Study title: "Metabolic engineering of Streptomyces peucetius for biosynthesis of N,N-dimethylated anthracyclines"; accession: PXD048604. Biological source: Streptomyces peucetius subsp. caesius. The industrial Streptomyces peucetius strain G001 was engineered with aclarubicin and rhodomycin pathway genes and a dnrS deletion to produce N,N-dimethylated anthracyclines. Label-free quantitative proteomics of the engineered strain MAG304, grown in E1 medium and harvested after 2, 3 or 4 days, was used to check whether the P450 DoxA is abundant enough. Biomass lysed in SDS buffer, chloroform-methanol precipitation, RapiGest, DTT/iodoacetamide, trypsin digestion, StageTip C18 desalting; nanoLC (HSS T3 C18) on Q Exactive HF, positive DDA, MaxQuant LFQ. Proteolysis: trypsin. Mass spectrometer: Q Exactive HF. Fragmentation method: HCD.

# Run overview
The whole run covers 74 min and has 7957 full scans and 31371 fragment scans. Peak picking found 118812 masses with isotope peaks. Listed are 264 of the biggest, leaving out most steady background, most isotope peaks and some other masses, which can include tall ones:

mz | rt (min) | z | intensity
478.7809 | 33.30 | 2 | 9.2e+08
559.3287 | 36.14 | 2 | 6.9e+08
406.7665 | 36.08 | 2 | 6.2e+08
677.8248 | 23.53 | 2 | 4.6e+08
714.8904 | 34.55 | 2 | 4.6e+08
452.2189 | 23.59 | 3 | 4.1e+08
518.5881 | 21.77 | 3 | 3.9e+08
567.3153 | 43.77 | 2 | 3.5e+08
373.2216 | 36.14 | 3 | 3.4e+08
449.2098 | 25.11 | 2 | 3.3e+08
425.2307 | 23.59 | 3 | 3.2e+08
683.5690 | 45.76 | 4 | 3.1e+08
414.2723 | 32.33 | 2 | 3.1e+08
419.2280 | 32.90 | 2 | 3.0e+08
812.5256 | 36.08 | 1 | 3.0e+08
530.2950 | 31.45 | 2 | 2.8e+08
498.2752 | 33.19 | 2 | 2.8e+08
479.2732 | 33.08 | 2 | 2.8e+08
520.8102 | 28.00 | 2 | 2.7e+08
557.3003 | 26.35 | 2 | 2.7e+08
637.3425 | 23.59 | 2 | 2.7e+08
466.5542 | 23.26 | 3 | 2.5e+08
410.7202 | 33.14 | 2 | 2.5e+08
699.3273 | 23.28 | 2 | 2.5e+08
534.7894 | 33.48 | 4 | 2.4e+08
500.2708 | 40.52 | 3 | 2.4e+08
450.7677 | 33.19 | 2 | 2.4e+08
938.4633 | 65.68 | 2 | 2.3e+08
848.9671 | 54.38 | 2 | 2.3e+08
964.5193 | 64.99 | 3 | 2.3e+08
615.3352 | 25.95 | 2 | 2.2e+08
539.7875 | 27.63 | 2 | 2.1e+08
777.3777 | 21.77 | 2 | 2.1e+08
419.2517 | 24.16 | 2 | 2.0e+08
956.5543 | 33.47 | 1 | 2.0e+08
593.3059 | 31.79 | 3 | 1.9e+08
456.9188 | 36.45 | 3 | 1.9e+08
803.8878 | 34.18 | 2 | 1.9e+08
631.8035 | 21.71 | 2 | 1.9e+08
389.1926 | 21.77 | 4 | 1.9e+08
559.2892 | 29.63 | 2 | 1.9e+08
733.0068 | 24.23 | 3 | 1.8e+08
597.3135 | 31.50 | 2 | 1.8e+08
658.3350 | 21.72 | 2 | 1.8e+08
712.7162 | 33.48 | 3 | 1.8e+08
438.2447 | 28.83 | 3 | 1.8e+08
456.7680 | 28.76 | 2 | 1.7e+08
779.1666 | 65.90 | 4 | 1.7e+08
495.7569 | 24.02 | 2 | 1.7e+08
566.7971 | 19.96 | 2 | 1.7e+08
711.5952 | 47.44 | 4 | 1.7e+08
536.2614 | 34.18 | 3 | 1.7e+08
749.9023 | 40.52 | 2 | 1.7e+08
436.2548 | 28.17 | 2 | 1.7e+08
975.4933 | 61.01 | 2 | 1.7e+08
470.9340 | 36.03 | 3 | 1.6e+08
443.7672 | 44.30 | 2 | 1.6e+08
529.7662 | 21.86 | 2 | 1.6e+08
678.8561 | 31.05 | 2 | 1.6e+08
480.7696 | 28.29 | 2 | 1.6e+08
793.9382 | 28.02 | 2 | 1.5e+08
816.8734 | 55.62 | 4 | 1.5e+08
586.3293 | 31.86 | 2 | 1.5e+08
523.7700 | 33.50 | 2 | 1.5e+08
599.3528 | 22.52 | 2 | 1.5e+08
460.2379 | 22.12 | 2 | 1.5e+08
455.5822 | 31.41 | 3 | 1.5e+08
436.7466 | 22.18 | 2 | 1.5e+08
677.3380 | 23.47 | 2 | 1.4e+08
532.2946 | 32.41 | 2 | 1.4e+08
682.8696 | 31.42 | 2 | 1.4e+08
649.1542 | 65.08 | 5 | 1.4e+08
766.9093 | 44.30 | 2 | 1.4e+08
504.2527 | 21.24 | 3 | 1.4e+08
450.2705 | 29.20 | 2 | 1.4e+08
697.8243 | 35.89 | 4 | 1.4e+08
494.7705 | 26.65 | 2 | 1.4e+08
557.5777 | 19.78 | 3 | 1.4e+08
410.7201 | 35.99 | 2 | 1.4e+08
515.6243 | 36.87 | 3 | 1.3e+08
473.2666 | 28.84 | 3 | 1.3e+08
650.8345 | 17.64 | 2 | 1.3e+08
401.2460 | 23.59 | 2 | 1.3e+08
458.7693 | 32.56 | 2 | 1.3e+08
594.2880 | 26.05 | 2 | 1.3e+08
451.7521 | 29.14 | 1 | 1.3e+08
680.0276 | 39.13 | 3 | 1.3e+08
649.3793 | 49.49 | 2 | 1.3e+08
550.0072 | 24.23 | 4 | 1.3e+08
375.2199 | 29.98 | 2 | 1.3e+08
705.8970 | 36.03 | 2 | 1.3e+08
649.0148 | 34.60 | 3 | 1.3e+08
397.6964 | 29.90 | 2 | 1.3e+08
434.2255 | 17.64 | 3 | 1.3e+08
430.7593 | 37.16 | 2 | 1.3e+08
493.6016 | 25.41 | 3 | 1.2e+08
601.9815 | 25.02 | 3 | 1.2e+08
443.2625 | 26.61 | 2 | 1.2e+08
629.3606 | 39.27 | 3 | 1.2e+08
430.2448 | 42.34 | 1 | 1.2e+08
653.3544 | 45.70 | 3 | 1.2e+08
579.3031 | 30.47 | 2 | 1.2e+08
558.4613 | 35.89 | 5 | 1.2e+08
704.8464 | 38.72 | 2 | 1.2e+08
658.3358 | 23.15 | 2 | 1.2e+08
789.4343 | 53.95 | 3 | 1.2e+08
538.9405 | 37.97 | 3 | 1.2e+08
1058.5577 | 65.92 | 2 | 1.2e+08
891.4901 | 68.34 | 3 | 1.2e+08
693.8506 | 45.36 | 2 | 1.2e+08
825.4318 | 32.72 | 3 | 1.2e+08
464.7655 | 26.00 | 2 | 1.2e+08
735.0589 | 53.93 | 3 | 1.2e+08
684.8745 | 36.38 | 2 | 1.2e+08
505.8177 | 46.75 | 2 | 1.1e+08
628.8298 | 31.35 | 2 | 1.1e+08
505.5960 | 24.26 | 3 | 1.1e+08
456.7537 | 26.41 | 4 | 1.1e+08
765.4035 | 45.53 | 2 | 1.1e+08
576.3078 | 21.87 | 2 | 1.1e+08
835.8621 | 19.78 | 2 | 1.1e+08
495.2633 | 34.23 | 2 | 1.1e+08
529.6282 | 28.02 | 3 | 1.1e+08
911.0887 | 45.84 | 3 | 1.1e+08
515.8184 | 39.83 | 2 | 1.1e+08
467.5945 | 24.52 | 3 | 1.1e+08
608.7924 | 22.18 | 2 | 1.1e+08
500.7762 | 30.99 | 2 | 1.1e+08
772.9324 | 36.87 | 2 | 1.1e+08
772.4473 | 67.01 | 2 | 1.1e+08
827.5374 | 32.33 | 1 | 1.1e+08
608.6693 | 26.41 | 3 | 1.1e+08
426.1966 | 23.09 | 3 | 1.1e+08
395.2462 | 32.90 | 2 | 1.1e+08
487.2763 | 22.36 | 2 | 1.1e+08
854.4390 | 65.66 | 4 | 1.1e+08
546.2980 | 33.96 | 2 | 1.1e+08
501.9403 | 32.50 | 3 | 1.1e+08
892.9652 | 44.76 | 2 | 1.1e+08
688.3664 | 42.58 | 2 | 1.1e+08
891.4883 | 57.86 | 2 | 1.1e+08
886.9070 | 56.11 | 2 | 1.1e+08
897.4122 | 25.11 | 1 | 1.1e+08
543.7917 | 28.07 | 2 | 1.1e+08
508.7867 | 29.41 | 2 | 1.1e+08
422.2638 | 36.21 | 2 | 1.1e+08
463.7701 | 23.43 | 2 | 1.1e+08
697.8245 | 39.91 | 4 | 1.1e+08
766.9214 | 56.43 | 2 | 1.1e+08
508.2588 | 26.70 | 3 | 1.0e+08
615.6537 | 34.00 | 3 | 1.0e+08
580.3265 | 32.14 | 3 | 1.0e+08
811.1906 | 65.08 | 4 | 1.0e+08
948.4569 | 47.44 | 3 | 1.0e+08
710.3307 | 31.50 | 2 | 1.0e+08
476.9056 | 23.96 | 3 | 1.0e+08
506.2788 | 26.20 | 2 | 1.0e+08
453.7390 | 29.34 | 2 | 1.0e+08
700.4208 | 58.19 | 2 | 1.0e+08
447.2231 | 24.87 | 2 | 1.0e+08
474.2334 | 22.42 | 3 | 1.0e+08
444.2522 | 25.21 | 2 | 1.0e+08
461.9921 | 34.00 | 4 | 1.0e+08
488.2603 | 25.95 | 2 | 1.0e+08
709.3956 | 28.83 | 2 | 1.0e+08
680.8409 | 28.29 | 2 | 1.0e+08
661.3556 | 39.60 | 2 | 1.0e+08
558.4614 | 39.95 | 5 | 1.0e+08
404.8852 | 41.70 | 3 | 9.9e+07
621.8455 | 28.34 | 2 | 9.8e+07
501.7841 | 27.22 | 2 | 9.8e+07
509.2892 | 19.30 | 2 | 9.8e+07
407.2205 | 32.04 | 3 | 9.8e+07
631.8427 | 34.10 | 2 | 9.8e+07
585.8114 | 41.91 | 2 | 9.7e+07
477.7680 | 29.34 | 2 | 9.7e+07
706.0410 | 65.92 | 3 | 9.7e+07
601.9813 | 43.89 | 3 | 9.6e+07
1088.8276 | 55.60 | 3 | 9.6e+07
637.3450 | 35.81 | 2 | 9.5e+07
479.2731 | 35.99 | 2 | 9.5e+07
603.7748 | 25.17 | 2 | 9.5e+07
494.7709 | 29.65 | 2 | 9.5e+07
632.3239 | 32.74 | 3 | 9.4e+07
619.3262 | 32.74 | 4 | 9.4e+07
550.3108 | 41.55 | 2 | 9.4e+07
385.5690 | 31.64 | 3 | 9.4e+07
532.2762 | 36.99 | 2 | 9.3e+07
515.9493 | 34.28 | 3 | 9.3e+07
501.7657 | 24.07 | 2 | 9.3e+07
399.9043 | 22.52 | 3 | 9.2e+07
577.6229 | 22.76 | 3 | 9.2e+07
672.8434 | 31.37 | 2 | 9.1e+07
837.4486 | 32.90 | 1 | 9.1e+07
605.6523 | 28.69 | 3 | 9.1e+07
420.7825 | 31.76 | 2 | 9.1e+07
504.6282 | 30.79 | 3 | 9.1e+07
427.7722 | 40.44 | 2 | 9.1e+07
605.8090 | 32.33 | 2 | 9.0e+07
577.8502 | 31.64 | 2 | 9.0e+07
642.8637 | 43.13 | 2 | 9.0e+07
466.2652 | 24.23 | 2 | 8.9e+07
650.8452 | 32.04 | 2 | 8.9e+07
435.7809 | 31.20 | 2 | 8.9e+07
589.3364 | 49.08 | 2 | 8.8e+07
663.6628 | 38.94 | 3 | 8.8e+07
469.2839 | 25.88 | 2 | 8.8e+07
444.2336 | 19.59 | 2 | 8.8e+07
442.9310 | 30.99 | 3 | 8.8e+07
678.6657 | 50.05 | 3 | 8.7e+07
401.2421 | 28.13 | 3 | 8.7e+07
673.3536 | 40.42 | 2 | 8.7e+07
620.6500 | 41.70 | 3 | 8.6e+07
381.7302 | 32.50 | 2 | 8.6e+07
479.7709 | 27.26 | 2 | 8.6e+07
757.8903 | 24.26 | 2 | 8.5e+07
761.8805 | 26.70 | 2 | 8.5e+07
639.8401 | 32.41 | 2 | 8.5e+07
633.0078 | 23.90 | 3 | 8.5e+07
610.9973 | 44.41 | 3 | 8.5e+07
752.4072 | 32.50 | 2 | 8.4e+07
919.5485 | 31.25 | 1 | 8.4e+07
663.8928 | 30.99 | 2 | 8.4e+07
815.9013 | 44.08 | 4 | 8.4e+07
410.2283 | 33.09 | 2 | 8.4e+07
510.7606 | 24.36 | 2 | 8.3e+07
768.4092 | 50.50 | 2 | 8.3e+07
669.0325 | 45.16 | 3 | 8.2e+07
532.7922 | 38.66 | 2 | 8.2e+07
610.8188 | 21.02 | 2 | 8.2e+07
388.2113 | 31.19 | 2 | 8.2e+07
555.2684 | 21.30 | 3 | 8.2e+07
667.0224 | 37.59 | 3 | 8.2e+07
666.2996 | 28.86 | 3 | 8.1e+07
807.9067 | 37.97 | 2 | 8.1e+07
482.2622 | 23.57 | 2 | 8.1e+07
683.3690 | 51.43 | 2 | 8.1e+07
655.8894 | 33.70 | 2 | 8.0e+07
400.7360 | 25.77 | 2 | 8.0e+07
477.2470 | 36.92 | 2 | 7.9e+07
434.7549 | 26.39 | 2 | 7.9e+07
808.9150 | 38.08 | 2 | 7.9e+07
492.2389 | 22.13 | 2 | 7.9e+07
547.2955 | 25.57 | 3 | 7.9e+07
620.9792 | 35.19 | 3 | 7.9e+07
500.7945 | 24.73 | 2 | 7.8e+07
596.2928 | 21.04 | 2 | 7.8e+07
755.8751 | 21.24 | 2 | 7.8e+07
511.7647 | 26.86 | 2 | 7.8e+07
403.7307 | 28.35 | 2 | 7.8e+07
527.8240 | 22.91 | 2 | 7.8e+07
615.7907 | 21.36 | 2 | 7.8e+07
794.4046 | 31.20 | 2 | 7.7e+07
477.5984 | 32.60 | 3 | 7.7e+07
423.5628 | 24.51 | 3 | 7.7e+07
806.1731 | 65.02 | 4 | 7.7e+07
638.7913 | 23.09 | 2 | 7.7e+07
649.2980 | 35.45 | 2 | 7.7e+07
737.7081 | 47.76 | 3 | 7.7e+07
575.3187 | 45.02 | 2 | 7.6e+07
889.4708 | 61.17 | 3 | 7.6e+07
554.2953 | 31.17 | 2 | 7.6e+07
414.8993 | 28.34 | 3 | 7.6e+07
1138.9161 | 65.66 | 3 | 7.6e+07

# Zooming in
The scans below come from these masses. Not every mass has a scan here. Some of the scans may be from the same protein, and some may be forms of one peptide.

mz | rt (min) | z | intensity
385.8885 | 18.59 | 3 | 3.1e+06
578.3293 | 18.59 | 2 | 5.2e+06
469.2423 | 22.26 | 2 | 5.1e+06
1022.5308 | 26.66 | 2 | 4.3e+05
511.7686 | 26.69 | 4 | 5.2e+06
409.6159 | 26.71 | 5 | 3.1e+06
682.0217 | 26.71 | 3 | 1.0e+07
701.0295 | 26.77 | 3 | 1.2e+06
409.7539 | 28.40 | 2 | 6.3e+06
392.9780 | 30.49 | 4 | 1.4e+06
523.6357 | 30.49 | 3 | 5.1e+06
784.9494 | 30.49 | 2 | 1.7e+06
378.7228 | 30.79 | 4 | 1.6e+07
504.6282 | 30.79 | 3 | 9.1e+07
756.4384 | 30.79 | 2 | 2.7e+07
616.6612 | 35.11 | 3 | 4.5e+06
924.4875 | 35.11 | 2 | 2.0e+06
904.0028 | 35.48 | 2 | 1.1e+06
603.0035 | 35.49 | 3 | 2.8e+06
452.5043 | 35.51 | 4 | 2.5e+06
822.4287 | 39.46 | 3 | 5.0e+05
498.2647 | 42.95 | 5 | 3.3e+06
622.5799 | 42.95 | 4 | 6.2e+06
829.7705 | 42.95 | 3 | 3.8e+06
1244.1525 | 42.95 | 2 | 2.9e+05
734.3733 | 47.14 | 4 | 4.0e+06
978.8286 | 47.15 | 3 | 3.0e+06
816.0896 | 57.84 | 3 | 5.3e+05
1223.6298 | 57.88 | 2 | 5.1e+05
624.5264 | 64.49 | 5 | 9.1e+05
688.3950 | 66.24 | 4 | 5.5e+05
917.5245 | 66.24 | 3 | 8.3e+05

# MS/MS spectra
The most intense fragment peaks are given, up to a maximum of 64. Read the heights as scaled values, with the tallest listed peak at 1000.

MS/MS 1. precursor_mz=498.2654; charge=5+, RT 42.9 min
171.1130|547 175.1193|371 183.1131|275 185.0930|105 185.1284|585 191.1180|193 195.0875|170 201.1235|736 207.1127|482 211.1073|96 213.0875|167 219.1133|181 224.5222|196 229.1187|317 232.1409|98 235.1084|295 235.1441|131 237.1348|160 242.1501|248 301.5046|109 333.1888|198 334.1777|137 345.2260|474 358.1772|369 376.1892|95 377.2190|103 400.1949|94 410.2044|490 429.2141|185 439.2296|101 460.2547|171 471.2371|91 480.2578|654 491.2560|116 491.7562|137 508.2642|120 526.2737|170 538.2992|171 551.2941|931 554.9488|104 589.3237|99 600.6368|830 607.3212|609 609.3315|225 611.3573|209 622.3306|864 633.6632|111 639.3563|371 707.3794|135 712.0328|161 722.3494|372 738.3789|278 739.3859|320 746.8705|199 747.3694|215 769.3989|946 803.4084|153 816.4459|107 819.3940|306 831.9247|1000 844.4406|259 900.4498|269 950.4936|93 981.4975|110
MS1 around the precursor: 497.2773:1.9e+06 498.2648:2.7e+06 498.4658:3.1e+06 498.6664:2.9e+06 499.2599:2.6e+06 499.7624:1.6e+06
Sequence: ALAVAYVHGLGPRPEHPDFDAVR 0.99
Fragment annotation: 175.1193 y1, 345.2260 y3, 460.2547 y4, 607.3212 y5, 722.3494 y6, 819.3940 y7, 410.2044 y7^2, 746.8705 y13^2, 803.4084 y14^2, 831.9247 y15^2, 554.9488 y15^3, 900.4498 y16^2, 600.6368 y16^3, 633.6632 y17^3, 185.1284 b2, 242.1501 int AVA, 334.1777 int VAY, 471.2371 int AYVH, 480.2578 int PRPE, 747.3694 y13^2 isotope

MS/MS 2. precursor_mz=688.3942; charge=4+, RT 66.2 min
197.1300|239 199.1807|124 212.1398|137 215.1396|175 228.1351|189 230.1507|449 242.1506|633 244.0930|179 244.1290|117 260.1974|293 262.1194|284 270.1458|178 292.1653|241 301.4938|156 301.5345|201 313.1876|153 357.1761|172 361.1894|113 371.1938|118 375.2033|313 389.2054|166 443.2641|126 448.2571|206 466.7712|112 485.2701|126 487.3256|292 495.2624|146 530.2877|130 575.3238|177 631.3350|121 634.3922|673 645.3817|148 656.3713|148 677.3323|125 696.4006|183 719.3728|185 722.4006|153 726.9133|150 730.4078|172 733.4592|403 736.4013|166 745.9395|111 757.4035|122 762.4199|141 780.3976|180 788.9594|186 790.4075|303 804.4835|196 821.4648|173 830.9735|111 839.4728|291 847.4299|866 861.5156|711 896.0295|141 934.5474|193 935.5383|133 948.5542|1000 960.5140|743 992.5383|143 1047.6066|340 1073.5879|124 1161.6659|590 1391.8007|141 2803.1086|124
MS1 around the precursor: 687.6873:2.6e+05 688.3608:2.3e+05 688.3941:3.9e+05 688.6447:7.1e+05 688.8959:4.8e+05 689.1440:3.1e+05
Sequence: GLAAYKDQILTSVTKNVSGAVFNLIK 0.99
Fragment annotation: 260.1974 y2, 487.3256 y4, 634.3922 y5, 733.4592 y6, 804.4835 y7, 861.5156 y8, 948.5542 y9, 1047.6066 y10, 1161.6659 y11, 645.3817 y12^2, 788.9594 y15^2, 839.4728 y16^2, 896.0295 y17^2, 242.1506 b3, 313.1876 b4, 719.3728 b7, 847.4299 b8, 960.5140 b9, 1073.5879 b10, 631.3350 b12^2, 830.9735 y16-NH3^2, 722.4006 b14-H2O^2, 197.1300 int LT-H2O, 212.1398 int TK-H2O, 215.1396 int LT, 228.1351 int NL, 230.1507 int TK, 244.0930 int DQ, 244.1290 int KD, 262.1194 int FN, 292.1653 int YK, 357.1761 int DQI, 361.1894 int VFN, 375.2033 int FNL, 389.2054 int TSVT, 443.2641 int VTKN, 485.2701 int KDQI

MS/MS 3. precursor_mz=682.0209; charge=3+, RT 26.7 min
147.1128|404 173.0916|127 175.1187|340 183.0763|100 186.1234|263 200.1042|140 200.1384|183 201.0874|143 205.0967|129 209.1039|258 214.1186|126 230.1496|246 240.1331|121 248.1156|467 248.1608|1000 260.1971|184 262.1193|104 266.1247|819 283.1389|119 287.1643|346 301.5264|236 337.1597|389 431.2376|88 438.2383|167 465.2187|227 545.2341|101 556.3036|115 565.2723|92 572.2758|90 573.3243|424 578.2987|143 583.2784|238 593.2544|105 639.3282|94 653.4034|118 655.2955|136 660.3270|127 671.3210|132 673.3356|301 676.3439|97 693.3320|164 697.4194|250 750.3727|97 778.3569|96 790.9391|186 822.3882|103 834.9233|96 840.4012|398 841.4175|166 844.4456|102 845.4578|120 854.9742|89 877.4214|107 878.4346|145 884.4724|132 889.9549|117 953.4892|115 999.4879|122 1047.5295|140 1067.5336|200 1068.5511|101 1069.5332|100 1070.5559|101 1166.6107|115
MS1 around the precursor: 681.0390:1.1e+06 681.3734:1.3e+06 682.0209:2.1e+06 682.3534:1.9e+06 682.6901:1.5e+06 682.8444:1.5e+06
Sequence: GAHAQLDGKVNIGKEYDTK 0.99
Fragment annotation: 147.1128 y1, 248.1608 y2, 655.2955 y5, 840.4012 y7, 953.4892 y8, 1067.5336 y9, 1166.6107 y10, 889.9549 y16^2, 266.1247 b3, 337.1597 b4, 465.2187 b5, 578.2987 b6, 693.3320 b7, 878.4346 b9, 230.1496 y2-H2O, 173.0916 y3-H2O^2, 822.3882 y7-H2O, 639.3282 y11-NH3^2, 845.4578 y15-H2O^2, 248.1156 b3-H2O, 676.3439 prec-NH3^3, 186.1234 int GK, 200.1042 int AQ, 209.1039 int AH, 214.1186 int VN

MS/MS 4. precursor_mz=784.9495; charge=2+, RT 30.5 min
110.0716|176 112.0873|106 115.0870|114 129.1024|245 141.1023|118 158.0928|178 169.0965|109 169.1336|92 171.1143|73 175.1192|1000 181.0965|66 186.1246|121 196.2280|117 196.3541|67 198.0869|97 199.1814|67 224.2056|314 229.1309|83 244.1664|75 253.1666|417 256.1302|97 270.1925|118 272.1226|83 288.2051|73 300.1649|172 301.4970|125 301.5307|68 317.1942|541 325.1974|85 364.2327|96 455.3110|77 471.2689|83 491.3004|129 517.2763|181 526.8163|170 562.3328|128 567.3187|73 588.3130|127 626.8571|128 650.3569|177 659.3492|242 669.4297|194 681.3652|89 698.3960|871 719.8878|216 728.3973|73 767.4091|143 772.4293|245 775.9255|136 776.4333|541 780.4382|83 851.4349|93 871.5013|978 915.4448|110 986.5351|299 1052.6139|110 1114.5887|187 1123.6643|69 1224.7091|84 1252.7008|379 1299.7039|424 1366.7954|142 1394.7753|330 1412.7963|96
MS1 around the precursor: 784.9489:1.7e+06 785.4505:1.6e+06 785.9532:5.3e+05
Sequence: IRK[Carbamidomethyl]QDVIAAAEAAR 0.90
Fragment annotation: 175.1192 y1, 317.1942 y3, 517.2763 y5, 588.3130 y6, 659.3492 y7, 772.4293 y8, 871.5013 y9, 986.5351 y10, 1114.5887 y11, 1299.7039 y12, 650.3569 y12^2, 728.3973 y13^2, 270.1925 b2, 455.3110 b3, 698.3960 b5, 491.3004 b8^2, 1052.6139 b9, 526.8163 b9^2, 1123.6643 b10, 562.3328 b10^2, 1252.7008 b11, 626.8571 b11^2, 1394.7753 b13, 158.0928 y1-NH3, 229.1309 y2-NH3, 300.1649 y3-NH3, 719.8878 y13-NH3^2, 253.1666 b2-NH3, 681.3652 b5-NH3, 780.4382 b6-NH3, 1224.7091 a11, 776.4333 prec-NH3^2, 272.1226 int AAE, 112.0873 immonium R-NH3

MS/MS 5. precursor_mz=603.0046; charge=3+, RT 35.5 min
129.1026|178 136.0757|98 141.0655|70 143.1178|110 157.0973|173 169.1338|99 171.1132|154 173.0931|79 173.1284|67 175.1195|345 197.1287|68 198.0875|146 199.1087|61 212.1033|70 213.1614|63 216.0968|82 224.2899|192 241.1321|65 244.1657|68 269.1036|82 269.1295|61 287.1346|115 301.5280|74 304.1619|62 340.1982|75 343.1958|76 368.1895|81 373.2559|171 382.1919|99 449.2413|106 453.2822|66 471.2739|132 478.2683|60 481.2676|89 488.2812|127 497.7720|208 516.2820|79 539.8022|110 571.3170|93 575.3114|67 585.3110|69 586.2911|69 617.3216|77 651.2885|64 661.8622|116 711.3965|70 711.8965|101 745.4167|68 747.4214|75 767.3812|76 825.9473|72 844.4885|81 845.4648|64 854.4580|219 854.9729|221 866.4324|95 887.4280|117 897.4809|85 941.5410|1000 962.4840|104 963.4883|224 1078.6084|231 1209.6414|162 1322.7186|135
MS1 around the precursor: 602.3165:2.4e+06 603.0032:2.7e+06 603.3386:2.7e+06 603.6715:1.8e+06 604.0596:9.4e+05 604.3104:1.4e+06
Sequence: VGGTAVLMHPVKEDVVR 0.99
Fragment annotation: 175.1195 y1, 373.2559 y3, 488.2812 y4, 617.3216 y5, 745.4167 y6, 844.4885 y7, 941.5410 y8, 471.2739 y8^2, 1078.6084 y9, 539.8022 y9^2, 1209.6414 y10, 1322.7186 y11, 661.8622 y11^2, 711.3965 y12^2, 825.9473 y15^2, 854.4580 y16^2, 157.0973 b2, 845.4648 y16-H2O^2, 368.1895 b5-H2O, 129.1026 a2, 143.1178 int AV-CO, 169.1338 int PV-CO, 171.1132 int AV, 173.0931 int TA, 197.1287 int PV, 198.0875 int GGT-H2O, 216.0968 int GGT, 269.1036 int MH, 287.1346 int GGTA, 382.1919 int LMH, 711.8965 y12^2 isotope

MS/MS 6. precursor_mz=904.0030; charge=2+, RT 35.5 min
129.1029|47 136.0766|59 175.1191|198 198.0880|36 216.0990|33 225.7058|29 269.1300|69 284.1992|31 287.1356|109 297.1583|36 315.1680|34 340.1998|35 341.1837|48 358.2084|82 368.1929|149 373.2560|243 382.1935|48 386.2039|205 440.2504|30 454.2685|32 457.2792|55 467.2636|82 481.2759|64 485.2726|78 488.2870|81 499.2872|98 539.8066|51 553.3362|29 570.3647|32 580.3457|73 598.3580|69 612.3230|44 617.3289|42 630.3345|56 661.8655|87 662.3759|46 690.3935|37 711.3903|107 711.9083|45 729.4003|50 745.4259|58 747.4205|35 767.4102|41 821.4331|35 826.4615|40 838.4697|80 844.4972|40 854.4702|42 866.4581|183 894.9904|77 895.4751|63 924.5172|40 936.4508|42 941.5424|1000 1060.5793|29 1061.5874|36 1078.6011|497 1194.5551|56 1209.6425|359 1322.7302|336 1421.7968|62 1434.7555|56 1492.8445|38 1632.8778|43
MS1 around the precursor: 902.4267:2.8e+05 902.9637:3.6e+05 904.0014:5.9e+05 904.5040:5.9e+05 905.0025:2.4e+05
The same neutral mass as scan 5, in a different charge state and at about the same time. The peaks in common include scan 5's y7, y8, y9, y9^2, y10, y11, y11^2 and y16^2.
Sequence: VGGTAVLMHPVKEDVVR 0.99
Fragment annotation: 175.1191 y1, 373.2560 y3, 488.2870 y4, 617.3289 y5, 745.4259 y6, 844.4972 y7, 941.5424 y8, 1078.6011 y9, 539.8066 y9^2, 1209.6425 y10, 1322.7302 y11, 661.8655 y11^2, 1421.7968 y12, 1492.8445 y13, 854.4702 y16^2, 315.1680 b4, 386.2039 b5, 485.2726 b6, 598.3580 b7, 729.4003 b8, 866.4581 b9, 1434.7555 b14, 767.4102 b15^2, 1632.8778 b16, 924.5172 y8-NH3, 1060.5793 y9-H2O, 1061.5874 y9-NH3, 297.1583 b4-H2O, 368.1929 b5-H2O, 467.2636 b6-H2O, 580.3457 b7-H2O, 129.1029 a2, 358.2084 a5, 457.2792 a6, 570.3647 a7, 894.9904 prec-H2O^2, 895.4751 prec-NH3^2, 198.0880 int GGT-H2O, 216.0990 int GGT, 284.1992 int AVL, 287.1356 int GGTA, 382.1935 int LMH, 454.2685 int PVKE

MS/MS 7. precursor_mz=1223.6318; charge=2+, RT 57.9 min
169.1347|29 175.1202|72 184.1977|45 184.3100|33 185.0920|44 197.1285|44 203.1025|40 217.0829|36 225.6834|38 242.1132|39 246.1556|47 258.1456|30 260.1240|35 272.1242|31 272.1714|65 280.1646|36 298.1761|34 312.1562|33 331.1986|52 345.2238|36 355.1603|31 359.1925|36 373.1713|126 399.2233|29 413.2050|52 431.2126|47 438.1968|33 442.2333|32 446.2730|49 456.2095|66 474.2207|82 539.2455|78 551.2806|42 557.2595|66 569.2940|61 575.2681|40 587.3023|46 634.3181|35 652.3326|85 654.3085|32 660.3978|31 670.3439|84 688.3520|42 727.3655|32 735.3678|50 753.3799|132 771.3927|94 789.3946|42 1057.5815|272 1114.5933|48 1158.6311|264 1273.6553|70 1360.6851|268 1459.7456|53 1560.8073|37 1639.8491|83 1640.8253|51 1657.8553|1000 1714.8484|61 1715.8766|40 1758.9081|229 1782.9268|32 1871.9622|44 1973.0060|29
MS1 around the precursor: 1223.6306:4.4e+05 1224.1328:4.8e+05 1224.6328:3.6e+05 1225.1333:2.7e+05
Sequence: TTGVDTLTPTVSDTPGGWTLTVAR 0.99
Fragment annotation: 175.1202 y1, 246.1556 y2, 345.2238 y3, 446.2730 y4, 660.3978 y6, 1057.5815 y10, 1158.6311 y11, 1273.6553 y12, 1360.6851 y13, 1459.7456 y14, 1560.8073 y15, 1657.8553 y16, 1758.9081 y17, 1871.9622 y18, 203.1025 b2, 260.1240 b3, 359.1925 b4, 474.2207 b5, 575.2681 b6, 688.3520 b7, 789.3946 b8, 1639.8491 y16-H2O, 1640.8253 y16-NH3, 185.0920 b2-H2O, 242.1132 b3-H2O, 456.2095 b5-H2O, 557.2595 b6-H2O, 670.3439 b7-H2O, 771.3927 b8-H2O, 331.1986 a4, 217.0829 int DT, 258.1456 int TGV, 272.1242 int GVD, 280.1646 int PTV-H2O, 298.1761 int PTV, 373.1713 int TGVD, 399.2233 int TPTV, 431.2126 int DTLT

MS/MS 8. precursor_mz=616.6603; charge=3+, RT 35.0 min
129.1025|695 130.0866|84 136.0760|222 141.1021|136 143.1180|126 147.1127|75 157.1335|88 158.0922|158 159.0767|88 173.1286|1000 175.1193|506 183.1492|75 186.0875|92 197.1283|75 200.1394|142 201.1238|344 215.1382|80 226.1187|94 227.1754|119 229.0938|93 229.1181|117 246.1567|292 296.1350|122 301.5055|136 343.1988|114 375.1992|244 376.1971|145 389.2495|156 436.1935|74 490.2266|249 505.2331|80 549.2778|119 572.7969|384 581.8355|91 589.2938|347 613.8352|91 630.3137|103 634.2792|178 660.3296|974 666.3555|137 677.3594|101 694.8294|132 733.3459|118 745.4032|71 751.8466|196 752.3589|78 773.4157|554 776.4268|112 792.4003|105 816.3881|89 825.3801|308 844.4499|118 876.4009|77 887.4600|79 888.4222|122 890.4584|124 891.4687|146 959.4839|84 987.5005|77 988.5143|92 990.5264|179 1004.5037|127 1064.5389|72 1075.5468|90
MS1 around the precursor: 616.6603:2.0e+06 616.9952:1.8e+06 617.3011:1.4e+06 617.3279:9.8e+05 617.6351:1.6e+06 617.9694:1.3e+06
Sequence: AKVTGGYVNNALAVDEAR 0.99
Fragment annotation: 175.1193 y1, 246.1567 y2, 375.1992 y3, 490.2266 y4, 589.2938 y5, 660.3296 y6, 773.4157 y7, 844.4499 y8, 200.1394 b2, 677.3594 b7, 776.4268 b8, 890.4584 b9, 1004.5037 b10, 1075.5468 b11, 158.0922 y1-NH3, 141.1021 b3-H2O^2, 987.5005 b10-NH3, 136.0760 immonium Y

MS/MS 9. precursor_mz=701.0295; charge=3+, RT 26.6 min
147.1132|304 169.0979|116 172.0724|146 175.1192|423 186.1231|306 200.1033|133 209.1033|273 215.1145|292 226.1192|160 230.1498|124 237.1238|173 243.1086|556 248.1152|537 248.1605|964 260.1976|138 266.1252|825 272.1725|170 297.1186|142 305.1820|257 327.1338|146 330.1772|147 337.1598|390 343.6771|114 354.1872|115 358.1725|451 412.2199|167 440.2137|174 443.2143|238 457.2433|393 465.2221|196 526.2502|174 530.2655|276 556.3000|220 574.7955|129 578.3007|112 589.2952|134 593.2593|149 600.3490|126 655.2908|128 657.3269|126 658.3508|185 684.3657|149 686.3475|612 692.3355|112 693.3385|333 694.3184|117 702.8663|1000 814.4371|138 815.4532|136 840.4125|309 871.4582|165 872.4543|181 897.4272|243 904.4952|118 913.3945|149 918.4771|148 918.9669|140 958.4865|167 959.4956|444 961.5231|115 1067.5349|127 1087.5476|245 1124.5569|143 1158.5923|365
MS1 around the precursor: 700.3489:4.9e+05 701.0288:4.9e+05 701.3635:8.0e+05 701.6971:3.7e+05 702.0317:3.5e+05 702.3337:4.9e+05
Sequence: GAHAQLDGKVNIGK[Carbamidomethyl]EYDTK 0.40; or GAHAQLDGK[Carbamidomethyl]VNIGKEYDTK 0.30
Fragment annotation (top candidate): 147.1132 y1, 248.1605 y2, 526.2502 y4, 655.2908 y5, 840.4125 y6, 897.4272 y7, 1124.5569 y9, 918.4771 y16^2, 266.1252 b3, 337.1598 b4, 465.2221 b5, 578.3007 b6, 693.3385 b7, 230.1498 y2-H2O, 440.2137 y7-H2O^2, 248.1152 b3-H2O, 959.4956 b10-H2O, 593.2593 int K[Carbamidomethyl]EYD

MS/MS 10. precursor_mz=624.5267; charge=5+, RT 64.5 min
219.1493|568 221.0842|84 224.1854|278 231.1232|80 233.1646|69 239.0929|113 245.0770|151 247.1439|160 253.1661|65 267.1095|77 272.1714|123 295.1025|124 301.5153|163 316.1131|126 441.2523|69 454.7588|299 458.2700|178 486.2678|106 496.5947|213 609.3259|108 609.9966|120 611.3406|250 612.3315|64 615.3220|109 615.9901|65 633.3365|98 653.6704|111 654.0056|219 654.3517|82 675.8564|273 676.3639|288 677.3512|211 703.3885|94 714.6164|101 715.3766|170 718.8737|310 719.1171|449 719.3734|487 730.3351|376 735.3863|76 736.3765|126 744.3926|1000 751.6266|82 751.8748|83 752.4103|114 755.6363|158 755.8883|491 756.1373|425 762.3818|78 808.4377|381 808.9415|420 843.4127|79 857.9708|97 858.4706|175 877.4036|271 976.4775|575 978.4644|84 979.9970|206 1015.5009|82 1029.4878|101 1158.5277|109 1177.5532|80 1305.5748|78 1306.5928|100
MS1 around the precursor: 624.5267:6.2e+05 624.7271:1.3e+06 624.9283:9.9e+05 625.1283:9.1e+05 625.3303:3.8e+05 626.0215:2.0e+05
Sequence: unidentified

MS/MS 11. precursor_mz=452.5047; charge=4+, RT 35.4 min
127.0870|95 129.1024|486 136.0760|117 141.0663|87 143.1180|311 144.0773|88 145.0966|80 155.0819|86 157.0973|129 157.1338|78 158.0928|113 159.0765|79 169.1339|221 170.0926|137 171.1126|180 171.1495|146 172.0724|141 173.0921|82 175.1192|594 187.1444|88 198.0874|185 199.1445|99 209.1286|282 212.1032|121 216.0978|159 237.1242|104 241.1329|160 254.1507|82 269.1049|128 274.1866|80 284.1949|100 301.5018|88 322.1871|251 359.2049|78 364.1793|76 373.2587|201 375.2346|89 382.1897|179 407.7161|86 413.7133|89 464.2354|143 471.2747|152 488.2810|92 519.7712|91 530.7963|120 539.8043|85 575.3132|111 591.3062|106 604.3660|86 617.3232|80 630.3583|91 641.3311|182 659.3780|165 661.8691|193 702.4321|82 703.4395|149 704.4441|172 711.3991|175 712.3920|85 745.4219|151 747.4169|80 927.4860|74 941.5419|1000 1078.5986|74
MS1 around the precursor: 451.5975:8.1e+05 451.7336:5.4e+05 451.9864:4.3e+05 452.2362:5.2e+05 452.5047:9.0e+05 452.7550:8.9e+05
The same neutral mass as scan 6, in a different charge state and at about the same time. The peaks in common include scan 6's y3, y4, y5, y6, y8, y9, y9^2 and y11^2.
Sequence: VGGTAVLMHPVKEDVVR 0.99
Fragment annotation: 175.1192 y1, 274.1866 y2, 373.2587 y3, 488.2810 y4, 617.3232 y5, 745.4219 y6, 941.5419 y8, 471.2747 y8^2, 1078.5986 y9, 539.8043 y9^2, 661.8691 y11^2, 711.3991 y12^2, 157.0973 b2, 158.0928 y1-NH3, 530.7963 y9-H2O^2, 129.1024 a2, 198.0874 int GGT-H2O, 216.0978 int GGT, 284.1949 int AVL, 382.1897 int LMH

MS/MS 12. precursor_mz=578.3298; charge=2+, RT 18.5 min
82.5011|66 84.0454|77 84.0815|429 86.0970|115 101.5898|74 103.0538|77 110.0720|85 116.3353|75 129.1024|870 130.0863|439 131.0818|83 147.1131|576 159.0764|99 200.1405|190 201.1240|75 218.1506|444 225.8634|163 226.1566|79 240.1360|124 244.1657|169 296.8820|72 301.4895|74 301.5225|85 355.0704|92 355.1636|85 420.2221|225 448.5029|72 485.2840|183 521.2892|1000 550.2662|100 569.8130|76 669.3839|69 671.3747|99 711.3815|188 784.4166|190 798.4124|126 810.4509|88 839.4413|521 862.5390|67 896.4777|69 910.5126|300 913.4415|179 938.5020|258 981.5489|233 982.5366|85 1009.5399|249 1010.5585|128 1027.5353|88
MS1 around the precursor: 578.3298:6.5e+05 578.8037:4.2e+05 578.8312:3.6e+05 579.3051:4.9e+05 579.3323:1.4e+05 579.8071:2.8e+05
Sequence: ASVARPEQVAK 0.99
Fragment annotation: 147.1131 y1, 218.1506 y2, 671.3747 y6, 159.0764 b2, 485.2840 b5, 711.3815 b7, 839.4413 b8, 420.2221 b8^2, 938.5020 b9, 1009.5399 b10, 129.1024 y1-H2O, 130.0863 y1-NH3, 200.1405 y2-H2O, 201.1240 y2-NH3, 810.4509 y7-NH3, 240.1360 b3-H2O, 131.0818 a2, 910.5126 a9, 981.5489 a10, 569.8130 prec-NH3^2, 355.1636 int PEQ, 84.0454 immonium E-H2O, 84.0815 immonium K-NH3

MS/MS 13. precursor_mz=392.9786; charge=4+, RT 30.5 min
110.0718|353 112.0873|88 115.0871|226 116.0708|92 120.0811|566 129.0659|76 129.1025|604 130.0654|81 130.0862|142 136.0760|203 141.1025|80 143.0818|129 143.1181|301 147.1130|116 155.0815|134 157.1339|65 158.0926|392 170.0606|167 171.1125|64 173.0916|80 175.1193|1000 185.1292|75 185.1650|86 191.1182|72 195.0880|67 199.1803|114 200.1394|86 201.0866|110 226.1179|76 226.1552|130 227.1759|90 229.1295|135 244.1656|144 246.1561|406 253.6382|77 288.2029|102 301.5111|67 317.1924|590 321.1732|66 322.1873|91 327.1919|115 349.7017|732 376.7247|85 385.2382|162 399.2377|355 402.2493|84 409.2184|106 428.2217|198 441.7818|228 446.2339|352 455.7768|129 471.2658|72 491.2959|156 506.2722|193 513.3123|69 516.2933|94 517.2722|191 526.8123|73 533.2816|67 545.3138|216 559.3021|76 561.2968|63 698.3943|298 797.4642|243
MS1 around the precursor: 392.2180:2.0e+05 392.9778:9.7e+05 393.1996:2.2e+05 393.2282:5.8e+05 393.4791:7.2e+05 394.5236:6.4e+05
Same neutral mass as scan 4, at another charge and at about the same time. A modification may sit on another residue here, which would move the fragments between the two sites. The peaks in common include scan 4's b5, b8^2, b9^2, y1, y3 and y5.
Sequence: [Carbamidomethyl]-IRKQDVIAAAEAAR 0.70; or IRK[Carbamidomethyl]QDVIAAAEAAR 0.15
Fragment annotation (top candidate): 175.1193 y1, 246.1561 y2, 317.1924 y3, 446.2339 y4, 517.2722 y5, 171.1125 b1, 698.3943 b5, 349.7017 b5^2, 797.4642 b6, 399.2377 b6^2, 455.7768 b7^2, 491.2959 b8^2, 526.8123 b9^2, 158.0926 y1-NH3, 229.1295 y2-NH3, 428.2217 y4-H2O, 321.1732 y7-H2O^2, 143.1181 a1, 115.0871 int AA-CO, 143.0818 int AA, 157.1339 int IA-CO, 173.0916 int AE-CO, 185.1292 int IA, 201.0866 int AE, 112.0873 immonium R-NH3

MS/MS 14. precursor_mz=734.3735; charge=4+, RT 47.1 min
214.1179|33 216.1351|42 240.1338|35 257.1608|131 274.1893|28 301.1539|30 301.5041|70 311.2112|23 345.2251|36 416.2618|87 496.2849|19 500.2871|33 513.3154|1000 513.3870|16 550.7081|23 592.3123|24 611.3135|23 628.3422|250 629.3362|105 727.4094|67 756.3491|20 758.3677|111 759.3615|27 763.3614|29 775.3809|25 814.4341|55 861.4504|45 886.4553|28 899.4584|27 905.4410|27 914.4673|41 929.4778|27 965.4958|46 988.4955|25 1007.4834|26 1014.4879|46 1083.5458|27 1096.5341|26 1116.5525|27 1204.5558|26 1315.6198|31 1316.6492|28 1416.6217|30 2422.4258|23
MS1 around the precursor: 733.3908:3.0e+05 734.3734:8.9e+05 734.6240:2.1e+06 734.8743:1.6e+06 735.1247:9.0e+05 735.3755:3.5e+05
Sequence: AAASKAEEFTTGGFRPVIGDDSVDPAAVR 0.99
Fragment annotation: 274.1893 y2, 345.2251 y3, 416.2618 y4, 513.3154 y5, 257.1608 y5^2, 628.3422 y6, 727.4094 y7, 814.4341 y8, 929.4778 y9, 914.4673 y18^2, 214.1179 b3, 301.1539 b4, 500.2871 b6, 629.3362 b7, 758.3677 b8, 905.4410 b9, 496.2849 y5-NH3, 611.3135 b7-H2O, 1204.5558 b13-NH3, 216.1351 int SK, 240.1338 int PAA

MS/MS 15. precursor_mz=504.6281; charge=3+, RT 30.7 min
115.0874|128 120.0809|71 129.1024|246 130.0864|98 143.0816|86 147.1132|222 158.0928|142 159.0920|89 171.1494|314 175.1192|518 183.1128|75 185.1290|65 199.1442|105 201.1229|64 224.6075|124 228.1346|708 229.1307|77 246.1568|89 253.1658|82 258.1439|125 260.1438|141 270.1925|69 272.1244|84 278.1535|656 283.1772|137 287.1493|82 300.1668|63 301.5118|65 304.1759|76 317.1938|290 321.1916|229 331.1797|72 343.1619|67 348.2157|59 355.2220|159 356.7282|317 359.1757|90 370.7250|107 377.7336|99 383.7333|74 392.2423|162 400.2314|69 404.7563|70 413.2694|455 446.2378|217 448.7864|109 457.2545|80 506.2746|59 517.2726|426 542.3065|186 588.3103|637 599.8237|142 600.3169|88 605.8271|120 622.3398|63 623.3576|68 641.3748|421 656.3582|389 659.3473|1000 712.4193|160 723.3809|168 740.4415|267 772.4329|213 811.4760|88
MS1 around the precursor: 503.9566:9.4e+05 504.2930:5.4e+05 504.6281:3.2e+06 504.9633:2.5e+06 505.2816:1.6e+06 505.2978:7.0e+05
Relative to scan 4, the neutral mass is about 57.02 Da lighter. Recurring here: that scan's b2, y1, y3, y5, y6, y7 and y8. Moved by the same mass: scan 4's b5 to 641.3748.
Sequence: IRKQDVIAAAEAAR 0.99
Fragment annotation: 175.1192 y1, 246.1568 y2, 317.1938 y3, 446.2378 y4, 517.2726 y5, 588.3103 y6, 659.3473 y7, 772.4329 y8, 270.1925 b2, 641.3748 b5, 321.1916 b5^2, 740.4415 b6, 370.7250 b6^2, 158.0928 y1-NH3, 229.1307 y2-NH3, 300.1668 y3-NH3, 253.1658 b2-NH3, 623.3576 b5-H2O, 115.0874 int AA-CO, 143.0816 int AA, 185.1290 int IA, 272.1244 int AAE, 343.1619 int QDV

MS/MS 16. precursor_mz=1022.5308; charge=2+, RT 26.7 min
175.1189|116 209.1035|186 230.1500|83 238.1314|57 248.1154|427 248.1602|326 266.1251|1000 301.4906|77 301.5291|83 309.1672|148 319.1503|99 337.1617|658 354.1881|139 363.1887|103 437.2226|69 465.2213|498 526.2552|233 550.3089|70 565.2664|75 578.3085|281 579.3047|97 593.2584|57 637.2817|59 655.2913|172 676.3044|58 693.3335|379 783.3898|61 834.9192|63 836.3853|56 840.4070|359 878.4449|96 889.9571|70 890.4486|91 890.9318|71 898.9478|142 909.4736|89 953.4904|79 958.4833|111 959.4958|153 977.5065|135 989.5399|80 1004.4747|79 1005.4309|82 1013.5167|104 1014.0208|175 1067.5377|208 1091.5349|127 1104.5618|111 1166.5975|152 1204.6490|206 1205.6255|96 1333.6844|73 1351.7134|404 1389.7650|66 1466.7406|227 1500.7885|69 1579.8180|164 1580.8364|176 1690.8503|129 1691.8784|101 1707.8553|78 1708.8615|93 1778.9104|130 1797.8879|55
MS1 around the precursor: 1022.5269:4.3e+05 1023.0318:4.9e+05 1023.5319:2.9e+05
Same neutral mass as scan 3, in a different charge state and at about the same time. Recurring here: that scan's b9, y2, y5, y7, y8, y9, y10 and y16^2.
Sequence: GAHAQLDGKVNIGKEYDTK 0.99
Fragment annotation: 248.1602 y2, 363.1887 y3, 526.2552 y4, 655.2913 y5, 783.3898 y6, 840.4070 y7, 953.4904 y8, 1067.5377 y9, 1166.5975 y10, 1351.7134 y12, 1466.7406 y13, 1579.8180 y14, 1778.9104 y16, 889.9571 y16^2, 958.4833 y17^2, 266.1251 b3, 337.1617 b4, 465.2213 b5, 578.3085 b6, 693.3335 b7, 878.4449 b9, 977.5065 b10, 1204.6490 b12, 1389.7650 b14, 898.9478 b17^2, 230.1500 y2-H2O, 637.2817 y5-H2O, 1333.6844 y12-H2O, 1690.8503 y15-NH3, 248.1154 b3-H2O, 319.1503 b4-H2O, 676.3044 b7-NH3, 959.4958 b10-H2O, 1500.7885 b15-H2O, 890.4486 b17-NH3^2, 238.1314 a3, 309.1672 a4, 437.2226 a5, 550.3089 a6, 1013.5167 prec-H2O^2, 1014.0208 prec-NH3^2, 209.1035 int AH

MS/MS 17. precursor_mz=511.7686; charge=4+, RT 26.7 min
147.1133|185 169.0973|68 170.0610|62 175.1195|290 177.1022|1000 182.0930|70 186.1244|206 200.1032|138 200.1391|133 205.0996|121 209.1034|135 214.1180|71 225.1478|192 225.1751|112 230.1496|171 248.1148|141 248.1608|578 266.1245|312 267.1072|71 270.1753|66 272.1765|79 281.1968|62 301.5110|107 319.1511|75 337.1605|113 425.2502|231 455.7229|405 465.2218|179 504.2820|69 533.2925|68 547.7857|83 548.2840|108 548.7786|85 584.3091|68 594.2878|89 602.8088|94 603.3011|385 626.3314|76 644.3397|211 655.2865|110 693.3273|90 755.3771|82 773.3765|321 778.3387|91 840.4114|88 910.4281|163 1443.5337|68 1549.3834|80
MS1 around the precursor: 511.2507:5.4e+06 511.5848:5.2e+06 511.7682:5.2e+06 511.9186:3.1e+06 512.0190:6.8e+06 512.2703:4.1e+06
The same neutral mass as scan 16, in a different charge state and at about the same time. The peaks in common include scan 16's b3, b4, b5, b7, y2, y5 and y7.
Sequence: GAHAQLDGKVNIGKEYDTK 0.90
Fragment annotation: 147.1133 y1, 248.1608 y2, 655.2865 y5, 840.4114 y7, 266.1245 b3, 337.1605 b4, 465.2218 b5, 693.3273 b7, 230.1496 y2-H2O, 248.1148 b3-H2O, 319.1511 b4-H2O

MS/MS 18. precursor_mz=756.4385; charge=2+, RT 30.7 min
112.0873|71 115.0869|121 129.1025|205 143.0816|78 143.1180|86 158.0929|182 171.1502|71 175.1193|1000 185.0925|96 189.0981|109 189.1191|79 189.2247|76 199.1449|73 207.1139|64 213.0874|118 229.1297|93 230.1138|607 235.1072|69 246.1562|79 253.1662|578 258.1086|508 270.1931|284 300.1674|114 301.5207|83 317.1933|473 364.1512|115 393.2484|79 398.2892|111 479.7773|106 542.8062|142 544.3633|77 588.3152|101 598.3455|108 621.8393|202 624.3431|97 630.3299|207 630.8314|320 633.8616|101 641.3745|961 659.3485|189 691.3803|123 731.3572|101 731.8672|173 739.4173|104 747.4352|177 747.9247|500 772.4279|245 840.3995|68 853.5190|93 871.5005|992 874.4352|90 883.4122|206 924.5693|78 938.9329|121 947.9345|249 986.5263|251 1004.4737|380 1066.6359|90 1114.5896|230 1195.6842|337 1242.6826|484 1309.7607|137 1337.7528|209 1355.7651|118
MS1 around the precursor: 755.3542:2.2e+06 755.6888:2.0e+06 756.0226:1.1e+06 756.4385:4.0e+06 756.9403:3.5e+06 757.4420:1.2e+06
Same neutral mass as scan 15, in a different charge state and at about the same time. Shared peaks include scan 15's b2, b5, y1, y2, y3, y6, y7 and y8.
Sequence: IRKQDVIAAAEAAR 0.99
Fragment annotation: 175.1193 y1, 246.1562 y2, 317.1933 y3, 588.3152 y6, 659.3485 y7, 772.4279 y8, 871.5005 y9, 986.5263 y10, 1114.5896 y11, 1242.6826 y12, 621.8393 y12^2, 270.1931 b2, 398.2892 b3, 641.3745 b5, 853.5190 b7, 924.5693 b8, 1066.6359 b10, 1195.6842 b11, 598.3455 b11^2, 633.8616 b12^2, 1337.7528 b13, 158.0929 y1-NH3, 229.1297 y2-NH3, 300.1674 y3-NH3, 691.3803 y13-NH3^2, 253.1662 b2-NH3, 624.3431 b5-NH3, 1309.7607 a13, 747.4352 prec-H2O^2, 747.9247 prec-NH3^2, 115.0869 int AA-CO, 143.0816 int AA, 112.0873 immonium R-NH3

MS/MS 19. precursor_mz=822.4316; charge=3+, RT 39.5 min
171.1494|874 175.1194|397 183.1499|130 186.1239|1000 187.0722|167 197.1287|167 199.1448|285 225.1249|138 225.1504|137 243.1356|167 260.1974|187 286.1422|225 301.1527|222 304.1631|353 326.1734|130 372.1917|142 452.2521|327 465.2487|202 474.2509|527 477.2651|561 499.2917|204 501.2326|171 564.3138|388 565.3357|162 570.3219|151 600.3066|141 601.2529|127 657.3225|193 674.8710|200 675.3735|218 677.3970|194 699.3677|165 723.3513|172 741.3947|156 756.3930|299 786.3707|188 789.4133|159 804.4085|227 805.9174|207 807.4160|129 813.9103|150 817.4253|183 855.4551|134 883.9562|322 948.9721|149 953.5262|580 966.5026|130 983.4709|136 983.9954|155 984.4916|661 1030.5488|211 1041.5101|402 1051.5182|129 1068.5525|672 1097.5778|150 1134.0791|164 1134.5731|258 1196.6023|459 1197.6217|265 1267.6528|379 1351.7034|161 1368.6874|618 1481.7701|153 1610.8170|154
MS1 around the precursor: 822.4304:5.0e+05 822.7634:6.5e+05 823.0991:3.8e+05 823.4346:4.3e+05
Sequence: VVGKDAEGVEITAQN[Deamidated]GRYGPYLK 0.99
Fragment annotation: 260.1974 y2, 953.5262 y8, 477.2651 y8^2, 1068.5525 y9, 1196.6023 y10, 1267.6528 y11, 1368.6874 y12, 1481.7701 y13, 741.3947 y13^2, 1610.8170 y14, 805.9174 y14^2, 883.9562 y16^2, 983.9954 y18^2, 1041.5101 y19^2, 1134.0791 y21^2, 199.1448 b2, 499.2917 b5, 570.3219 b6, 699.3677 b7, 756.3930 b8, 855.4551 b9, 984.4916 b10, 1097.5778 b11, 1051.5182 y9-NH3, 966.5026 b10-H2O, 171.1494 a2, 186.1239 int GK, 187.0722 int DA, 225.1249 int EI-H2O, 243.1356 int EI, 286.1422 int EGV, 301.1527 int GKD, 1134.5731 y21^2 isotope

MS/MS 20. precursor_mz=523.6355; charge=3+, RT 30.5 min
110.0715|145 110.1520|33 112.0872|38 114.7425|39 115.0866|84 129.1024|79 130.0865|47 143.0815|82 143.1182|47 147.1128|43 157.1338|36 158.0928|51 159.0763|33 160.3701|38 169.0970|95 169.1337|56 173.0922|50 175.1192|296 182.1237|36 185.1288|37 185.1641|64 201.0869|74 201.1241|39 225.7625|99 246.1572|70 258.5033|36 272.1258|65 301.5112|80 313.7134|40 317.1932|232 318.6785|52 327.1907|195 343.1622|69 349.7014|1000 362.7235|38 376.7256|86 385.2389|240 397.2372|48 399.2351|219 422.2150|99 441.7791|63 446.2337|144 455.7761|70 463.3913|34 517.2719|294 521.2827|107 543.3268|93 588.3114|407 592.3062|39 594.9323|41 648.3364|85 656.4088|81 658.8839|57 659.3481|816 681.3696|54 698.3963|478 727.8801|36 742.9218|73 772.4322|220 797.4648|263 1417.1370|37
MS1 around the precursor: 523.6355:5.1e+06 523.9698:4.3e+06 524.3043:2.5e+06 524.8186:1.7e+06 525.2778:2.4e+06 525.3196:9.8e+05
The same neutral mass as scan 4, in a different charge state and at about the same time. A modification may sit on another residue here, which would move the fragments between the two sites. Shared peaks include scan 4's b5, y1, y3, y5, y6, y7 and y8.
Sequence: [Carbamidomethyl]-IRKQDVIAAAEAAR 0.65; or IRK[Carbamidomethyl]QDVIAAAEAAR 0.10
Fragment annotation (top candidate): 175.1192 y1, 246.1572 y2, 317.1932 y3, 446.2337 y4, 517.2719 y5, 588.3114 y6, 659.3481 y7, 772.4322 y8, 698.3963 b5, 349.7014 b5^2, 797.4648 b6, 399.2351 b6^2, 455.7761 b7^2, 158.0928 y1-NH3, 681.3696 b5-NH3, 143.1182 a1, 115.0866 int AA-CO, 143.0815 int AA, 157.1338 int IA-CO, 173.0922 int AE-CO, 185.1288 int IA, 201.0869 int AE, 272.1258 int AAE, 343.1622 int QDV, 112.0872 immonium R-NH3

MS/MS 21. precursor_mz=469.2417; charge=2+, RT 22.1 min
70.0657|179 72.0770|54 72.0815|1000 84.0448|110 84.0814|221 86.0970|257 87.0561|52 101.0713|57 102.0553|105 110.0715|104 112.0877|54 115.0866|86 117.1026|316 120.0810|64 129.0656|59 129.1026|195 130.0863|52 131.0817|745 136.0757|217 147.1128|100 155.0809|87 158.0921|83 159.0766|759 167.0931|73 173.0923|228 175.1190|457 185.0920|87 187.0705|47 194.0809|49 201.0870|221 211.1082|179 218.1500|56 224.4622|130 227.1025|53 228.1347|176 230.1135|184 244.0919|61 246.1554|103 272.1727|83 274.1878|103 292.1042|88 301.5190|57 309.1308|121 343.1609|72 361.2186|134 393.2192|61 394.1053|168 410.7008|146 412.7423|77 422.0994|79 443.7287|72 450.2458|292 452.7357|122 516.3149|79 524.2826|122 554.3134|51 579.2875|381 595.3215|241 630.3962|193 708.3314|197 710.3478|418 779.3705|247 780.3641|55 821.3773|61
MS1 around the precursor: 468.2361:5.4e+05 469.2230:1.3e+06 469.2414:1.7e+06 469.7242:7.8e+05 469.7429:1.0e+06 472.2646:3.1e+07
Sequence: VQDAYSVR 0.99
From: Histidine ammonia-lyase (hutH, A0ABY6IHZ8)
Fragment annotation: 175.1190 y1, 274.1878 y2, 361.2186 y3, 524.2826 y4, 595.3215 y5, 710.3478 y6, 228.1347 b2, 343.1609 b3, 158.0921 y1-NH3, 821.3773 y7-NH3, 410.7008 y7-H2O^2, 211.1082 b2-NH3, 72.0815 immonium V, 84.0448 immonium Q-NH3, 101.0713 immonium Q, 112.0877 immonium R-NH3, 136.0757 immonium Y

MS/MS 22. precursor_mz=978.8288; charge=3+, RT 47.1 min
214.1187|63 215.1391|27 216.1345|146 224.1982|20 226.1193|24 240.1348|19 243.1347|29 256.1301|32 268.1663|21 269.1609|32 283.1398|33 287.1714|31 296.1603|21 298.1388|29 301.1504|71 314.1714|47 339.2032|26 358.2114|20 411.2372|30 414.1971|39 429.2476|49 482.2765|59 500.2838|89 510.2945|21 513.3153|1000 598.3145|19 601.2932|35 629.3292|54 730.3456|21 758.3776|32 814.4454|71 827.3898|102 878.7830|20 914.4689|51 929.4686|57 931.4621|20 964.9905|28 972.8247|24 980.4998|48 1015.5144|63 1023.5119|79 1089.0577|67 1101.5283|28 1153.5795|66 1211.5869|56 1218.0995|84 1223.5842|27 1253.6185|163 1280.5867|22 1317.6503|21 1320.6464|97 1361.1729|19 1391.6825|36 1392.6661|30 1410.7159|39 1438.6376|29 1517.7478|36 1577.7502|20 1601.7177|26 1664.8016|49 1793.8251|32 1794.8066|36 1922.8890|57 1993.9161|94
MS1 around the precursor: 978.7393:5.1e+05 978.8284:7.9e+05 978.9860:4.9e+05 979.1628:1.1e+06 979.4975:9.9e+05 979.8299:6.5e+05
The same neutral mass as scan 14, at another charge and at about the same time. Shared peaks include scan 14's b4, b6, b7, b8, y5, y8, y9 and y18^2.
Sequence: AAASKAEEFTTGGFRPVIGDDSVDPAAVR 0.99
Fragment annotation: 513.3153 y5, 814.4454 y8, 929.4686 y9, 1101.5283 y11, 1410.7159 y14, 914.4689 y18^2, 964.9905 y19^2, 1015.5144 y20^2, 1089.0577 y21^2, 1153.5795 y22^2, 1218.0995 y23^2, 1253.6185 y24^2, 1317.6503 y25^2, 1361.1729 y26^2, 931.4621 y27^3, 214.1187 b3, 301.1504 b4, 429.2476 b5, 500.2838 b6, 629.3292 b7, 758.3776 b8, 1211.5869 b24^2, 283.1398 b4-H2O, 411.2372 b5-H2O, 482.2765 b6-H2O, 972.8247 prec-H2O^3, 216.1345 int SK, 240.1348 int PAA, 269.1609 int ASK-H2O, 287.1714 int ASK, 339.2032 int PAAV, 358.2114 int AASK

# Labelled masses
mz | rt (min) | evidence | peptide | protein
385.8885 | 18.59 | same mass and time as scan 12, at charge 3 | ASVARPEQVAK | -
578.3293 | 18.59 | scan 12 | ASVARPEQVAK | -
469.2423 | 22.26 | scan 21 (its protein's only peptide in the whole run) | VQDAYSVR | hutH (rests on one peptide)
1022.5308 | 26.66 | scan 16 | GAHAQLDGKVNIGKEYDTK | -
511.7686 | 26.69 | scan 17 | GAHAQLDGKVNIGKEYDTK | -
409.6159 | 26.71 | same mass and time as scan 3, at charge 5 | GAHAQLDGKVNIGKEYDTK | -
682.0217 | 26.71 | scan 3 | GAHAQLDGKVNIGKEYDTK | -
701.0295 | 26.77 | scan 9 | GAHAQLDGKVNIGK[Carbamidomethyl]EYDTK (only a guess) | -
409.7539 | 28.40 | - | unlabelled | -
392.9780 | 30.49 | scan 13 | [Carbamidomethyl]-IRKQDVIAAAEAAR (site uncertain) | -
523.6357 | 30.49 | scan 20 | [Carbamidomethyl]-IRKQDVIAAAEAAR (uncertain) | -
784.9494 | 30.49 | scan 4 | IRK[Carbamidomethyl]QDVIAAAEAAR | -
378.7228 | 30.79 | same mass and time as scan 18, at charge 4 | IRKQDVIAAAEAAR | -
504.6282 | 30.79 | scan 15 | IRKQDVIAAAEAAR | -
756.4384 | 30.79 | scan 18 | IRKQDVIAAAEAAR | -
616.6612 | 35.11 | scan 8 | AKVTGGYVNNALAVDEAR | -
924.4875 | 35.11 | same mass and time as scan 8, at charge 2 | AKVTGGYVNNALAVDEAR | -
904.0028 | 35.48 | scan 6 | VGGTAVLMHPVKEDVVR | -
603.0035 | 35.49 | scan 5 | VGGTAVLMHPVKEDVVR | -
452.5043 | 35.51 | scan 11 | VGGTAVLMHPVKEDVVR | -
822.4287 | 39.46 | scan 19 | VVGKDAEGVEITAQN[Deamidated]GRYGPYLK | -
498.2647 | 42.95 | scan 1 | ALAVAYVHGLGPRPEHPDFDAVR | -
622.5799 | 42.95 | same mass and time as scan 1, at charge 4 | ALAVAYVHGLGPRPEHPDFDAVR | -
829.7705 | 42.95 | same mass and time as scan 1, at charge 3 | ALAVAYVHGLGPRPEHPDFDAVR | -
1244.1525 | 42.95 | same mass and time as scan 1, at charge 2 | ALAVAYVHGLGPRPEHPDFDAVR | -
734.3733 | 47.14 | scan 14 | AAASKAEEFTTGGFRPVIGDDSVDPAAVR | -
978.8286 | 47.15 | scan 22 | AAASKAEEFTTGGFRPVIGDDSVDPAAVR | -
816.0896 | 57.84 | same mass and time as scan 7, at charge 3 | TTGVDTLTPTVSDTPGGWTLTVAR | -
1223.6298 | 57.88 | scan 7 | TTGVDTLTPTVSDTPGGWTLTVAR | -
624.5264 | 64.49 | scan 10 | unlabelled | -
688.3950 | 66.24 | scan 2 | GLAAYKDQILTSVTKNVSGAVFNLIK | -
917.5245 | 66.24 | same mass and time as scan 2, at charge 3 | GLAAYKDQILTSVTKNVSGAVFNLIK | -